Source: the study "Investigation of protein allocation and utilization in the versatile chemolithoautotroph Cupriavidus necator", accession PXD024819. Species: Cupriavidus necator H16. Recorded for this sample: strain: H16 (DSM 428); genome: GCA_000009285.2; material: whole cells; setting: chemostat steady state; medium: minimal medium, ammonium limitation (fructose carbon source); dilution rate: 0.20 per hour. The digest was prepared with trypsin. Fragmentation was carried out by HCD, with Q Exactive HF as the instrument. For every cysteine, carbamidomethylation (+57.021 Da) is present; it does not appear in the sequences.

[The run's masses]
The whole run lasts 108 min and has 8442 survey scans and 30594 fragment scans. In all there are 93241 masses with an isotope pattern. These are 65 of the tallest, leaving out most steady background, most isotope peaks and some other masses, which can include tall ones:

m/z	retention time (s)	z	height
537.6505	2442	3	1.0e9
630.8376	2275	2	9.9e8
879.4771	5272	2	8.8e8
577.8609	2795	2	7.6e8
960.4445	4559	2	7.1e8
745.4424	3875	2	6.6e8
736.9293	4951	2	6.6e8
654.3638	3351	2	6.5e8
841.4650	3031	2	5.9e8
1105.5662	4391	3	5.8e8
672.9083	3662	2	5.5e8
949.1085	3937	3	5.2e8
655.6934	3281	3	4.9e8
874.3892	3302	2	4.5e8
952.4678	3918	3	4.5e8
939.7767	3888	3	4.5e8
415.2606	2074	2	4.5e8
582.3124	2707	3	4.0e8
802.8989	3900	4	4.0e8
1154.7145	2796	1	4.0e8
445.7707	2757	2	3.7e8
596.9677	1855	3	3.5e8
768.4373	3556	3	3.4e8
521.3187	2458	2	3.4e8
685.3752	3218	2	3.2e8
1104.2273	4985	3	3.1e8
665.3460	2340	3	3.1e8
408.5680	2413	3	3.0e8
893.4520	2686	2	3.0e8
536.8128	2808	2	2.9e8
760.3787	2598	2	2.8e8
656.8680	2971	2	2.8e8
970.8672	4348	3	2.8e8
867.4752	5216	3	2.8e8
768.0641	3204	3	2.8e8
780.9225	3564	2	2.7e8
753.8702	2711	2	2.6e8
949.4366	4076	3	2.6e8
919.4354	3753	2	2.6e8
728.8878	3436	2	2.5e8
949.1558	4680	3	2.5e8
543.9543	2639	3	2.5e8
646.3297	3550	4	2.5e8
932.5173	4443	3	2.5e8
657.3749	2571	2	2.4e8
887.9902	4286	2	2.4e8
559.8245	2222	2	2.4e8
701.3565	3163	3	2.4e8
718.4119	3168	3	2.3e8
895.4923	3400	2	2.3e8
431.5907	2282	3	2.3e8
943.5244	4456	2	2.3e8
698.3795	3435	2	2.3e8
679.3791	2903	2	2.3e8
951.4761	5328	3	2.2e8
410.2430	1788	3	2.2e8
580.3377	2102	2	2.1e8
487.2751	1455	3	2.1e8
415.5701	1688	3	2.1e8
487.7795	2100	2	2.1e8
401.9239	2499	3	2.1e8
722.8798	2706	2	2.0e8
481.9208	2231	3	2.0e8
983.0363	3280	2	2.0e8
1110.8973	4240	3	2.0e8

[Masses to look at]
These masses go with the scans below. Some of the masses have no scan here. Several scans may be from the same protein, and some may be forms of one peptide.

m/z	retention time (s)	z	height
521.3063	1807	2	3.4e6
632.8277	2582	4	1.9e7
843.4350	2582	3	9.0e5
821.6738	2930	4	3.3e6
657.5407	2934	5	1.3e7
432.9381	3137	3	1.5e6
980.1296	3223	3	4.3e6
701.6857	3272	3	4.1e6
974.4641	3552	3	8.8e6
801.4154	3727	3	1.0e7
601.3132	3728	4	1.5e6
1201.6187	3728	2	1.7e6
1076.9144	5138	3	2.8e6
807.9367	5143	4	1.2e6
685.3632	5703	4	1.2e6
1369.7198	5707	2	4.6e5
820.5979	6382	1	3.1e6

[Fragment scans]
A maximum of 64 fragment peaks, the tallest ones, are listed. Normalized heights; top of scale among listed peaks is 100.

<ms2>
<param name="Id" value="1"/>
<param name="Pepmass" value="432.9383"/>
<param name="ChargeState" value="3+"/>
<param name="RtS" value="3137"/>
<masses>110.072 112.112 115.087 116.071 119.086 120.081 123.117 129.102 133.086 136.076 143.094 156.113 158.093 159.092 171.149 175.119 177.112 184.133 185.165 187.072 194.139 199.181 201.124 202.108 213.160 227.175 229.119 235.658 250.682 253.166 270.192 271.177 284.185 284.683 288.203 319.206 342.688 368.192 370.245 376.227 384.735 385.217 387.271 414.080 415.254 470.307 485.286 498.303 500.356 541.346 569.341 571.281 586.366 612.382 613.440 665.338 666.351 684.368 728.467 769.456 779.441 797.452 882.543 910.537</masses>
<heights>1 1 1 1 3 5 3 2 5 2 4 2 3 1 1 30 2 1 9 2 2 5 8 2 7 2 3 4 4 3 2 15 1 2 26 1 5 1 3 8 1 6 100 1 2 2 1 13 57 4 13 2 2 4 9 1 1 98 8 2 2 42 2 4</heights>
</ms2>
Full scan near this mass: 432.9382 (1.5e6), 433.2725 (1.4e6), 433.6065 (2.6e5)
Peak labels:
175.119	y1
288.203	y2
387.271	y3
194.139	y3++
500.356	y4
250.682	y4++
613.440	y5
728.467	y6
270.192	b2
385.217	b3
498.303	b4
569.341	b5
684.368	b6
342.688	b6++
797.452	b7
910.537	b8
158.093	y1-NH3
271.177	y2-NH3
370.245	y3-NH3
253.166	b2-NH3
368.192	b3-NH3
666.351	b6-H2O
779.441	b7-H2O
470.307	a4
541.346	a5
769.456	a7
882.543	a8
185.165	int. IV-CO
187.072	int. AD
199.181	int. LI-CO
201.124	int. DL-CO
213.160	int. IV
227.175	int. LI
229.119	int. DL
Putative peptide: LRDLADLIVLR (0.99)

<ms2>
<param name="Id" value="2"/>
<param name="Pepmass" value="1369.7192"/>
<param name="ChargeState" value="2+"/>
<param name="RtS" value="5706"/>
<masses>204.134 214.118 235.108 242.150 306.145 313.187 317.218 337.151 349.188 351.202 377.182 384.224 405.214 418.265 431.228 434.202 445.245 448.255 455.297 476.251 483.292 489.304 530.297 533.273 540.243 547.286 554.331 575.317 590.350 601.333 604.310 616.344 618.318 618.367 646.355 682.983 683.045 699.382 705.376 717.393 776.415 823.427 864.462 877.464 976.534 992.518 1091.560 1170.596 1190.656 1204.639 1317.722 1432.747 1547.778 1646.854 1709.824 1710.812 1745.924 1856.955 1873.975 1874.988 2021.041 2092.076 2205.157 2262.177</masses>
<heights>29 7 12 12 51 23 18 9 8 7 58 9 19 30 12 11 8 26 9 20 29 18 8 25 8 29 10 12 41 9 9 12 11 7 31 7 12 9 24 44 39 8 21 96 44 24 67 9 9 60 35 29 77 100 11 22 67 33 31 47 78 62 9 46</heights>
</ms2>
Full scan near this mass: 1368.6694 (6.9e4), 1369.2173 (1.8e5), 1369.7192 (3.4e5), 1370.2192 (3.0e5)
Peak labels:
204.134	y2
317.218	y3
418.265	y4
489.304	y5
590.350	y6
705.376	y7
776.415	y8
877.464	y9
976.534	y10
1091.560	y11
1204.639	y12
1317.722	y13
1432.747	y14
1547.778	y15
1745.924	y17
1873.975	y18
2021.041	y19
2092.076	y20
2205.157	y21
2262.177	y22
235.108	b2
306.145	b3
377.182	b4
476.251	b5
533.273	b6
646.355	b7
717.393	b8
864.462	b9
992.518	b10
1190.656	b12
1856.955	y18-NH3
699.382	b8-H2O
349.188	a4
448.255	a5
214.118	int. AAA
242.150	int. AAV
313.187	int. AAAV
1874.988	y18 M+1
Putative peptide: YAAAVGLAFQVVDDILDVTADTATLGK as its M+1 isotope (0.99)

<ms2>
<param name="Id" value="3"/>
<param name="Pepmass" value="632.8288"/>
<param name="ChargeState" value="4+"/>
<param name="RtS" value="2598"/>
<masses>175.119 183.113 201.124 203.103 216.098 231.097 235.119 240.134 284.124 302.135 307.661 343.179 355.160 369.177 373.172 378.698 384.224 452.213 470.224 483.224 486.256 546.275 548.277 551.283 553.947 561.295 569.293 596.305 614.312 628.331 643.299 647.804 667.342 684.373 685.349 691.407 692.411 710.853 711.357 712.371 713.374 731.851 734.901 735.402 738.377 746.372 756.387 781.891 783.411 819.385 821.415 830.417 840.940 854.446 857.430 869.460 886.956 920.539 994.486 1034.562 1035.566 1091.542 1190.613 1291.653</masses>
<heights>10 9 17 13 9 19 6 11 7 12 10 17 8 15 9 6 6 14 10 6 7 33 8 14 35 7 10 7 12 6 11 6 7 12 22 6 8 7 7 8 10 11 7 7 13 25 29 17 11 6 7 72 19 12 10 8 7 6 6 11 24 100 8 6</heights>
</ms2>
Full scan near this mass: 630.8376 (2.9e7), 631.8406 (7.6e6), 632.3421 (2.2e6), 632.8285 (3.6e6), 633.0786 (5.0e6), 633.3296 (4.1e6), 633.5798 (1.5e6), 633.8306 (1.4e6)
Peak labels:
175.119	y1
643.299	y5
378.698	y6++
857.430	y7
994.486	y8
1091.542	y9
546.275	y9++
1190.613	y10
1291.653	y11
710.853	y12++
746.372	y13++
781.891	y14++
830.417	y15++
553.947	y15+++
231.097	b2
302.135	b3
373.172	b4
486.256	b5
614.312	b6
685.349	b7
756.387	b8
886.956	b18++
821.415	y15-H2O++
284.124	b3-H2O
355.160	b4-H2O
596.305	b6-H2O
667.342	b7-H2O
738.377	b8-H2O
203.103	a2
628.331	p-H2O++++
183.113	int. TV-H2O
201.124	int. TV
235.119	int. PH
240.134	int. PAA
369.177	int. PAAE
384.224	int. AALQ
470.224	int. PAAET
569.293	int. PAAETV
711.357	y12++ M+1
Putative peptide: TEAALQAALPAAETVPHTLHEAMR (0.99)

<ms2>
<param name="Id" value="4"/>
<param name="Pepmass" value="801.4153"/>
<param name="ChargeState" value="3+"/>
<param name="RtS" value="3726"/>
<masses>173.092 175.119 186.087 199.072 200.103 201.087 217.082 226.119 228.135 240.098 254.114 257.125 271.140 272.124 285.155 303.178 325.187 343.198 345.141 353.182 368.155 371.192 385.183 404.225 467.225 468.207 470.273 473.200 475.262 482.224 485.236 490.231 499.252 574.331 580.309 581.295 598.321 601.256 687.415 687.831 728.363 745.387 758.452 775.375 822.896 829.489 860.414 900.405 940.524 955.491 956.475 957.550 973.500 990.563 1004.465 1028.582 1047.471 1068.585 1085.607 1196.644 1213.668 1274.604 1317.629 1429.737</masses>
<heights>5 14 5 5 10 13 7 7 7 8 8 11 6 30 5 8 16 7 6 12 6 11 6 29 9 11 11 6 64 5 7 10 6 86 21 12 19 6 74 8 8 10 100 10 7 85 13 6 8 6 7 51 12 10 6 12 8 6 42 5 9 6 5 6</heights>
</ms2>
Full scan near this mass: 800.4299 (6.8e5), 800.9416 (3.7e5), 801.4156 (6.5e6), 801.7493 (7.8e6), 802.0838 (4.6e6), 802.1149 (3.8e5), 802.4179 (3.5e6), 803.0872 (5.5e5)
Peak labels:
175.119	y1
303.178	y2
404.225	y3
475.262	y4
574.331	y5
687.415	y6
758.452	y7
829.489	y8
957.550	y9
1028.582	y10
1085.607	y11
1213.668	y12
1429.737	y14
201.087	b2
272.124	b3
371.192	b4
485.236	b5
598.321	b6
745.387	b7
860.414	b8
973.500	b9
1317.629	b12
940.524	y9-NH3
470.273	y9-H2O++
1068.585	y11-NH3
1196.644	y12-NH3
254.114	b3-H2O
353.182	b4-H2O
467.225	b5-H2O
468.207	b5-NH3
580.309	b6-H2O
581.295	b6-NH3
728.363	b7-NH3
955.491	b9-H2O
956.475	b9-NH3
173.092	a2
343.198	a4
186.087	int. QG
199.072	int. SE-H2O
200.103	int. AQ
217.082	int. SE
228.135	int. NL
257.125	int. QGA
271.140	int. AQA
285.155	int. AVN
345.141	int. SEQ
385.183	int. QGAQ
490.231	int. NLFD
Putative peptide: EAAVNLFDLSEQGAQAAIVATQR (0.99)

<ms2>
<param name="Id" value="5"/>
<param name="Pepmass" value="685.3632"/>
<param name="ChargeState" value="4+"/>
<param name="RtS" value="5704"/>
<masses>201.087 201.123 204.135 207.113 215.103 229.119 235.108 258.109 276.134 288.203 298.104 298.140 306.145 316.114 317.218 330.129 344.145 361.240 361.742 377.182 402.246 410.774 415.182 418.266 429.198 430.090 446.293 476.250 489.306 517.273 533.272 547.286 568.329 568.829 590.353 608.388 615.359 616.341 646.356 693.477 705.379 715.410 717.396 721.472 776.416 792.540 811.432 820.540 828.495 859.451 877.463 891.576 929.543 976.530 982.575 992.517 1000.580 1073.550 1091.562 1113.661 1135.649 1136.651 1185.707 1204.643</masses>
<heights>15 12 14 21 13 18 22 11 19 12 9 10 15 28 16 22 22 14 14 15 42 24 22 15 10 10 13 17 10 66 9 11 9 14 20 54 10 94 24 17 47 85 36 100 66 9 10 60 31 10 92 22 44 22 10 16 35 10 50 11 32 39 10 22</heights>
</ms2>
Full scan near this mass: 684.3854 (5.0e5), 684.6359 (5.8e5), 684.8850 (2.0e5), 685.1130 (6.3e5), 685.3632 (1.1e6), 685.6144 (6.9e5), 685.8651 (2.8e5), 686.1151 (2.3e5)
Peak labels:
204.135	y2
317.218	y3
418.266	y4
489.306	y5
590.353	y6
705.379	y7
776.416	y8
877.463	y9
976.530	y10
1091.562	y11
1204.643	y12
235.108	b2
306.145	b3
377.182	b4
476.250	b5
533.272	b6
646.356	b7
717.396	b8
992.517	b10
201.123	y4-NH3++
859.451	y9-H2O
1073.550	y11-H2O
207.113	a2
330.129	int. VDD
344.145	int. DDI
429.198	int. VVDD
Putative peptide: YAAAVGLAFQVVDDILDVTADTATLGK as its M+1 isotope (0.99)

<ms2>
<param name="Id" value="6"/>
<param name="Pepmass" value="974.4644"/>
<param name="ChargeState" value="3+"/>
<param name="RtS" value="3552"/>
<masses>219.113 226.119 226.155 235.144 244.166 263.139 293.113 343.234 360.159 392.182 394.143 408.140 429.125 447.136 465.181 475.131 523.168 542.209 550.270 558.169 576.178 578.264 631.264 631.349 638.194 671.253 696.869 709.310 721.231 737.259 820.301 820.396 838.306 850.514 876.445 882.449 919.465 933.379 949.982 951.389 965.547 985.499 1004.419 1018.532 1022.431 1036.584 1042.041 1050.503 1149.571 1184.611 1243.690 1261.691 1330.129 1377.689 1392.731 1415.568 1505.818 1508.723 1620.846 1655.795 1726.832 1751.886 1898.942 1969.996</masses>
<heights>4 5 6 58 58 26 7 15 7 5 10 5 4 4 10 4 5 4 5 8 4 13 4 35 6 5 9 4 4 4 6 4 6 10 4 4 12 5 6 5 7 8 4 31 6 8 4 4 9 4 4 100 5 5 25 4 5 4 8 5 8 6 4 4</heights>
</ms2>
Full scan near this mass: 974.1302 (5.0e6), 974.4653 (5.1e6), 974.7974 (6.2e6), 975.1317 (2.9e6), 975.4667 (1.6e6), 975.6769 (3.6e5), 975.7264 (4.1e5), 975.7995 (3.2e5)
Peak labels:
244.166	y2
343.234	y3
850.514	y8
965.547	y9
1036.584	y10
1261.691	y12
631.349	y12++
1392.731	y13
696.869	y13++
1505.818	y14
1620.846	y15
1751.886	y16
876.445	y16++
1898.942	y17
949.982	y17++
1969.996	y18
985.499	y18++
1042.041	y19++
263.139	b2
392.182	b3
737.259	b6
838.306	b7
951.389	b8
1022.431	b9
1415.568	b12
226.155	y2-H2O
1243.690	y12-H2O
820.301	b7-H2O
933.379	b8-H2O
1004.419	b9-H2O
235.144	a2
219.113	int. AF
226.119	int. PQ
293.113	int. YE
360.159	int. MDI
394.143	int. FMD
408.140	int. YED
447.136	int. DDDT
465.181	int. AFMD
475.131	int. EDDD
523.168	int. YEDD
Putative peptide: VYEDDDTIAFMDIMPQADGHTLVVPK as its M+1 isotope (0.99)

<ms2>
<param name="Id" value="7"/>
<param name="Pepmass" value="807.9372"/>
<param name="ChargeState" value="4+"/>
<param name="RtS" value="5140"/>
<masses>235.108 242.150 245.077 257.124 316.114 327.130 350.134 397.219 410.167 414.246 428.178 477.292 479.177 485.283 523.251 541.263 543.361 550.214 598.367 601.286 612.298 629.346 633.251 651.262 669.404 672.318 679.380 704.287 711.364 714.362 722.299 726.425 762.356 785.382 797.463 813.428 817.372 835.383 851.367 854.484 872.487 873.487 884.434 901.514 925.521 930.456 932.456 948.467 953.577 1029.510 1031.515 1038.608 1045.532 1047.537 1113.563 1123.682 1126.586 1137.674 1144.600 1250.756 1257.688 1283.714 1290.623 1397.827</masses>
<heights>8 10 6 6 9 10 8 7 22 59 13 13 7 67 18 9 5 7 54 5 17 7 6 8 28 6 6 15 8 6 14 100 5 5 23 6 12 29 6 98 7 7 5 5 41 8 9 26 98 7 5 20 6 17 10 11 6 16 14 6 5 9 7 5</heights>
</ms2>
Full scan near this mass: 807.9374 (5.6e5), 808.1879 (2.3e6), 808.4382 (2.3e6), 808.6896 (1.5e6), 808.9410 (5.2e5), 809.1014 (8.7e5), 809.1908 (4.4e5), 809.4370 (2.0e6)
Peak labels:
414.246	y4
485.283	y5
598.367	y6
669.404	y7
726.425	y8
797.463	y9
854.484	y10
925.521	y11
1038.608	y12
1137.674	y13
1250.756	y14
1397.827	y15
235.108	b2
350.134	b3
479.177	b4
550.214	b5
651.262	b6
722.299	b7
835.383	b8
948.467	b9
1047.537	b10
1290.623	b13
397.219	y4-NH3
633.251	b6-H2O
704.287	b7-H2O
817.372	b8-H2O
930.456	b9-H2O
242.150	int. LQ
245.077	int. DE
257.124	int. AGAG
316.114	int. DEA
Putative peptide: AYDEATALLVGDALQTQAFIVLAGAGAIAPAAR (0.99)

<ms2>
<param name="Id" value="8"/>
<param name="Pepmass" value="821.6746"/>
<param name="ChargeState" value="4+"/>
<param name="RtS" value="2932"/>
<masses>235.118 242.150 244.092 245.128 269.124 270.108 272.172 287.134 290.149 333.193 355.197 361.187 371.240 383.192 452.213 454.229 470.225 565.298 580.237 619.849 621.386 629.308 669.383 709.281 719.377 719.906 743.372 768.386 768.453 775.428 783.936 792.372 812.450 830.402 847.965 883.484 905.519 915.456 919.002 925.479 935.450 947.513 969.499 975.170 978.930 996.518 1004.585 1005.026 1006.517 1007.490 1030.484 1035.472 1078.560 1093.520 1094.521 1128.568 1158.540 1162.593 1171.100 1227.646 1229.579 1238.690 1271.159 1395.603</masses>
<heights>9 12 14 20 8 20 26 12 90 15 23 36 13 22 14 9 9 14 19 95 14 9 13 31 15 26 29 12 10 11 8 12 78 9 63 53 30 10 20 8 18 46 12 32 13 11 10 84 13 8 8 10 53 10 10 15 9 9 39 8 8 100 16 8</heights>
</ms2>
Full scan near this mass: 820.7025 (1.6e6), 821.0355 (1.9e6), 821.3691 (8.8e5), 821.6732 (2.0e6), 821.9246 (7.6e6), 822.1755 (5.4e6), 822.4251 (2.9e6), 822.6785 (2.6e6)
Peak labels:
272.172	y2
371.240	y3
621.386	y5
768.453	y6
905.519	y7
1004.585	y8
1238.690	y10
619.849	y10++
669.383	y11++
719.906	y12++
783.936	y13++
812.450	y14++
847.965	y15++
883.484	y16++
919.002	y17++
947.513	y18++
1005.026	y19++
1078.560	y20++
719.377	y20+++
1171.100	y22++
1227.646	y23++
1271.159	y24++
975.170	y28+++
290.149	b3
361.187	b4
743.372	b8
830.402	b9
1128.568	b12
775.428	y13-NH3++
996.518	y19-NH3++
1162.593	y22-NH3++
925.479	b10-H2O
333.193	a4
235.118	int. PH
244.092	int. N[+0.9840]GA
269.124	int. GQT-H2O
270.108	int. PDG
287.134	int. GQT
383.192	int. PDGI
470.225	int. PDGIS
Putative peptide: AAFAPDGISIGQFN[+0.9840]GAAAGQTVPHVHFHIVPR (0.99)

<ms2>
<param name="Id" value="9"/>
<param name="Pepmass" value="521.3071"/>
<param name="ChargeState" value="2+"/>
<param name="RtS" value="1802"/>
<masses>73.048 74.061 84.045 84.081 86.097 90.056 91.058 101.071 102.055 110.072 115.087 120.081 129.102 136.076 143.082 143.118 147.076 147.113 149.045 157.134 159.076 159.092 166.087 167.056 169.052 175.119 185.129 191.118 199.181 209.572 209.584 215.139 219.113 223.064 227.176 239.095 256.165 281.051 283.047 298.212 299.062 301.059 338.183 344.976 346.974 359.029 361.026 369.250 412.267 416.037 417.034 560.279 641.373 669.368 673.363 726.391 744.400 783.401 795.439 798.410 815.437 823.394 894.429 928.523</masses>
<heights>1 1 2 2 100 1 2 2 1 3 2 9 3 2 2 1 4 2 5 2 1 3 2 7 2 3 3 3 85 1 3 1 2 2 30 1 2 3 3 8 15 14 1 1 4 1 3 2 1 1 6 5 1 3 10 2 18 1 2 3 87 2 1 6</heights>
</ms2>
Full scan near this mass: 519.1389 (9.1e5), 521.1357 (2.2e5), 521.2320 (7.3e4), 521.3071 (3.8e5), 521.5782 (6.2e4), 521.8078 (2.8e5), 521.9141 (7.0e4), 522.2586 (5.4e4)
Peak labels:
90.056	y1
147.076	y2
560.279	y5
673.363	y6
744.400	y7
815.437	y8
928.523	y9
227.176	b2
298.212	b3
369.250	b4
726.391	y7-H2O
798.410	y8-NH3
199.181	a2
115.087	int. AA-CO
143.082	int. AA
157.134	int. IA-CO
185.129	int. IA
256.165	int. IAA
412.267	int. AALR
84.045	imm(E-H2O)
86.097	imm(L/I)
101.071	imm(Q)
102.055	imm(E)
Putative peptide: IIAALREQGA (0.99)

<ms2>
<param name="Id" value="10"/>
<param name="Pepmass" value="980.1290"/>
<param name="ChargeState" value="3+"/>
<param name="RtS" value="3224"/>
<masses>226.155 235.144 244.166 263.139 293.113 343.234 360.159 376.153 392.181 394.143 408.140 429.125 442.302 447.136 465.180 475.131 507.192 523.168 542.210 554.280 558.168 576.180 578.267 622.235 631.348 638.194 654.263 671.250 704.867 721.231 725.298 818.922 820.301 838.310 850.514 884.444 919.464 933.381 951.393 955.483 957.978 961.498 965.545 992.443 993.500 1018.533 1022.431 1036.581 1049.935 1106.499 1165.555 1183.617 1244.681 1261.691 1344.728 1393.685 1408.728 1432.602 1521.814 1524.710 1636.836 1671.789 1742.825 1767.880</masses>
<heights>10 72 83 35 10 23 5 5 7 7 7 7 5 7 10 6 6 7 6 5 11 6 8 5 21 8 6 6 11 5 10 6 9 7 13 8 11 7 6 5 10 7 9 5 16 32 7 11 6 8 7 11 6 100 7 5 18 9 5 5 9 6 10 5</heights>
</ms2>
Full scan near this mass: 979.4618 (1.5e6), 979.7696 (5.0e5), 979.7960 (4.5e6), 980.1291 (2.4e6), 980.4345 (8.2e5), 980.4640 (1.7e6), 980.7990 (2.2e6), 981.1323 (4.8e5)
Peak labels:
244.166	y2
343.234	y3
442.302	y4
850.514	y8
965.545	y9
1036.581	y10
1261.691	y12
631.348	y12++
1408.728	y13
704.867	y13++
1521.814	y14
1636.836	y15
818.922	y15++
1767.880	y16
884.444	y16++
957.978	y17++
993.500	y18++
263.139	b2
392.181	b3
622.235	b5
838.310	b7
951.393	b8
1022.431	b9
226.155	y2-H2O
1344.728	y13-CH4SO
961.498	y18-CH4SO++
820.301	b7-H2O
933.381	b8-H2O
235.144	a2
293.113	int. YE
360.159	int. MDI
376.153	int. DIM[+15.9949]
394.143	int. FMD
408.140	int. YED
447.136	int. DDDT
465.180	int. AFMD
475.131	int. EDDD
507.192	int. MDIM[+15.9949]
523.168	int. YEDD
Putative peptide: VYEDDDTIAFMDIM[+15.9949]PQADGHTLVVPK as its M+2 isotope (0.99)

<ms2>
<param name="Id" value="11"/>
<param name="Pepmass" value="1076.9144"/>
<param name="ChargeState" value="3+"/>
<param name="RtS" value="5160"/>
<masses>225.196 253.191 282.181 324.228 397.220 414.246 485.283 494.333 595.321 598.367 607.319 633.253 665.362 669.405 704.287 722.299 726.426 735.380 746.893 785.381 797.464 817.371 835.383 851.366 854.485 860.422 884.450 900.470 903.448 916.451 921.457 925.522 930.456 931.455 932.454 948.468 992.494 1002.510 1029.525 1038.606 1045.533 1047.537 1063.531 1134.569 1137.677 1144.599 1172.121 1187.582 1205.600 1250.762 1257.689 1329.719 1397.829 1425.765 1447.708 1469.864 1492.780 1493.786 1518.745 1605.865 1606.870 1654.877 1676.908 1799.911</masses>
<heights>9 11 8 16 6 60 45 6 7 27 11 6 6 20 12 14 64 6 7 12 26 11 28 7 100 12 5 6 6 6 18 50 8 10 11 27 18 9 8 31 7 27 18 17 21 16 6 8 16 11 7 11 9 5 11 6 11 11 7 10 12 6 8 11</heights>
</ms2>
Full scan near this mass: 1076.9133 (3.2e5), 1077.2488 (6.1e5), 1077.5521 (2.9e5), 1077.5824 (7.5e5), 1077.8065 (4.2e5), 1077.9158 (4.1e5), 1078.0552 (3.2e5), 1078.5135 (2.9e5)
The same neutral mass as scan 7, at another charge and at about the same time. Shared peaks include scan 7's y8, y9, y10, y11, y12, y13, y14 and y15.
Peak labels:
414.246	y4
485.283	y5
598.367	y6
669.405	y7
726.426	y8
797.464	y9
854.485	y10
925.522	y11
1038.606	y12
1137.677	y13
1250.762	y14
1397.829	y15
722.299	b7
835.383	b8
948.468	b9
1047.537	b10
397.220	y4-NH3
633.253	b6-H2O
704.287	b7-H2O
817.371	b8-H2O
930.456	b9-H2O
1029.525	b10-H2O
282.181	int. IAP
Putative peptide: AYDEATALLVGDALQTQAFIVLAGAGAIAPAAR (0.99)

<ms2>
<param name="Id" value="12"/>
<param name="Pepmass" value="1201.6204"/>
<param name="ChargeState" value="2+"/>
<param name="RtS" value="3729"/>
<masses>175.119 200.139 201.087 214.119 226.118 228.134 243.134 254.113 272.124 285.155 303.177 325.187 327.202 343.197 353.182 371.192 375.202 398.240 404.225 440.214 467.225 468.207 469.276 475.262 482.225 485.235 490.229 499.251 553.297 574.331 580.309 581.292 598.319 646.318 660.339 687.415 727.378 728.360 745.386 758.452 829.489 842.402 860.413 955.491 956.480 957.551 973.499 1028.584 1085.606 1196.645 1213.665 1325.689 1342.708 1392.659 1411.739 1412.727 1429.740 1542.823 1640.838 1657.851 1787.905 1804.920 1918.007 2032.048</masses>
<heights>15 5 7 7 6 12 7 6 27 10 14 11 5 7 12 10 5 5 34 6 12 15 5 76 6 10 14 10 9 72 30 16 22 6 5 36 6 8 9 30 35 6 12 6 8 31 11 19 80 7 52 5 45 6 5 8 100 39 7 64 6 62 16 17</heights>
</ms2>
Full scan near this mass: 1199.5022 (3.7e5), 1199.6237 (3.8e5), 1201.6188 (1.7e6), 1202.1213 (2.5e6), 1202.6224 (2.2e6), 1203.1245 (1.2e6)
The same neutral mass as scan 4, at another charge and at about the same time. Shared peaks include scan 4's y6, y7, y8, y9, y10, y11, y12 and y14.
Peak labels:
175.119	y1
303.177	y2
404.225	y3
475.262	y4
574.331	y5
687.415	y6
758.452	y7
829.489	y8
957.551	y9
1028.584	y10
1085.606	y11
1213.665	y12
1342.708	y13
1429.740	y14
1542.823	y15
1657.851	y16
1804.920	y17
1918.007	y18
2032.048	y19
201.087	b2
272.124	b3
371.192	b4
485.235	b5
598.319	b6
745.386	b7
860.413	b8
973.499	b9
1196.645	y12-NH3
1325.689	y13-NH3
1411.739	y14-H2O
1640.838	y16-NH3
1787.905	y17-NH3
254.113	b3-H2O
353.182	b4-H2O
467.225	b5-H2O
468.207	b5-NH3
580.309	b6-H2O
581.292	b6-NH3
727.378	b7-H2O
728.360	b7-NH3
842.402	b8-H2O
955.491	b9-H2O
956.480	b9-NH3
343.197	a4
200.139	int. NL-CO
214.119	int. VN
228.134	int. NL
285.155	int. AVN
327.202	int. VNL
375.202	int. NLF
398.240	int. AVNL
490.229	int. NLFD
Putative peptide: EAAVNLFDLSEQGAQAAIVATQR (0.99)

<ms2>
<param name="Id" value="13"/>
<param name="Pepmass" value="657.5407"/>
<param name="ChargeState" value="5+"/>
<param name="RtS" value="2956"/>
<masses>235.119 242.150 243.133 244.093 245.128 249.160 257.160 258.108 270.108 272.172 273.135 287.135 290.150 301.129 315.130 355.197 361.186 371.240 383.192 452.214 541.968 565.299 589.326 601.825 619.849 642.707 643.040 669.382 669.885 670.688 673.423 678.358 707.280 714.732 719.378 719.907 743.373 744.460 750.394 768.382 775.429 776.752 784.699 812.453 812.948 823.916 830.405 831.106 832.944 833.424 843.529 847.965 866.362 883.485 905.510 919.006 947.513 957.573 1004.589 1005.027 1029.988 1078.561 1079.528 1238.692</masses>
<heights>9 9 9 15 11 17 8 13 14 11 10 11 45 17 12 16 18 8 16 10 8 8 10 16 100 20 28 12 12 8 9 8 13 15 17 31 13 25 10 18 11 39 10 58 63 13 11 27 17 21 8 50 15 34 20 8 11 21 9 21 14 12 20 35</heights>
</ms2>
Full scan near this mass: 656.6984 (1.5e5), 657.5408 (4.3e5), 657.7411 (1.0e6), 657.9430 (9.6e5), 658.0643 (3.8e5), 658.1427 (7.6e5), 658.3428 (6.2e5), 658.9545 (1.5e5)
Same neutral mass as scan 8, at another charge and at about the same time. Recurring here: scan 8's y14++, y15++, y16++, y17++, y18++, y19++, y20++ and y20+++.
Peak labels:
272.172	y2
371.240	y3
905.510	y7
1004.589	y8
1238.692	y10
619.849	y10++
669.382	y11++
719.907	y12++
812.453	y14++
541.968	y14+++
847.965	y15++
883.485	y16++
589.326	y16+++
919.006	y17++
947.513	y18++
1005.027	y19++
1078.561	y20++
719.378	y20+++
290.150	b3
361.186	b4
743.373	b8
830.405	b9
775.429	y13-NH3++
235.119	int. PH
244.093	int. N[+0.9840]GA
270.108	int. PDG
287.135	int. GQT
315.130	int. N[+0.9840]GAA
383.192	int. PDGI
669.885	y11++ M+1
812.948	y14++ M+1
Putative peptide: AAFAPDGISIGQFN[+0.9840]GAAAGQTVPHVHFHIVPR (0.90)

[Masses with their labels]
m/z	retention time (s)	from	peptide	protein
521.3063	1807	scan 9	IIAALREQGA	Diadenosine tetraphosphate (Ap4A) hydrolase (Q0KEY9)
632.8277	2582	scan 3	TEAALQAALPAAETVPHTLHEAMR	ispA
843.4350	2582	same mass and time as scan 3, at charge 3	TEAALQAALPAAETVPHTLHEAMR	ispA
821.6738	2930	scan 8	AAFAPDGISIGQFN[+0.9840]GAAAGQTVPHVHFHIVPR	Diadenosine tetraphosphate (Ap4A) hydrolase (Q0KEY9)
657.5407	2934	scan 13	AAFAPDGISIGQFN[+0.9840]GAAAGQTVPHVHFHIVPR	Diadenosine tetraphosphate (Ap4A) hydrolase (Q0KEY9)
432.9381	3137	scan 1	LRDLADLIVLR	ispA
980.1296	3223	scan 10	VYEDDDTIAFMDIM[+15.9949]PQADGHTLVVPK as its M+2 isotope	Diadenosine tetraphosphate (Ap4A) hydrolase (Q0KEY9)
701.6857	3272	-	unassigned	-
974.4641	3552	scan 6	VYEDDDTIAFMDIMPQADGHTLVVPK as its M+1 isotope	Diadenosine tetraphosphate (Ap4A) hydrolase (Q0KEY9)
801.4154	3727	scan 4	EAAVNLFDLSEQGAQAAIVATQR	Diadenosine tetraphosphate (Ap4A) hydrolase (Q0KEY9)
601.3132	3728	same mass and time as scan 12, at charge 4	EAAVNLFDLSEQGAQAAIVATQR	Diadenosine tetraphosphate (Ap4A) hydrolase (Q0KEY9)
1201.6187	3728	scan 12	EAAVNLFDLSEQGAQAAIVATQR	Diadenosine tetraphosphate (Ap4A) hydrolase (Q0KEY9)
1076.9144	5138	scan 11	AYDEATALLVGDALQTQAFIVLAGAGAIAPAAR	ispA
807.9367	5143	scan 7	AYDEATALLVGDALQTQAFIVLAGAGAIAPAAR	ispA
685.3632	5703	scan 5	YAAAVGLAFQVVDDILDVTADTATLGK as its M+1 isotope	ispA
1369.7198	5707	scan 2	YAAAVGLAFQVVDDILDVTADTATLGK as its M+1 isotope	ispA
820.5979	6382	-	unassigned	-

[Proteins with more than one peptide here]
- Scans 1, 2, 3, 5, 7 and 11: 4 peptides of Geranyl transferase (ispA, Q0K859). These scans cover residues 15-38, 105-137, 209-235 and 282-292 of its 294 residues.
- Scans 4, 6, 8, 9, 10, 12 and 13: 4 peptides of Diadenosine tetraphosphate (Ap4A) hydrolase (H16_A0281, Q0KEY9). These scans cover residues 24-72, 79-110 and 136-145 of its 145 residues.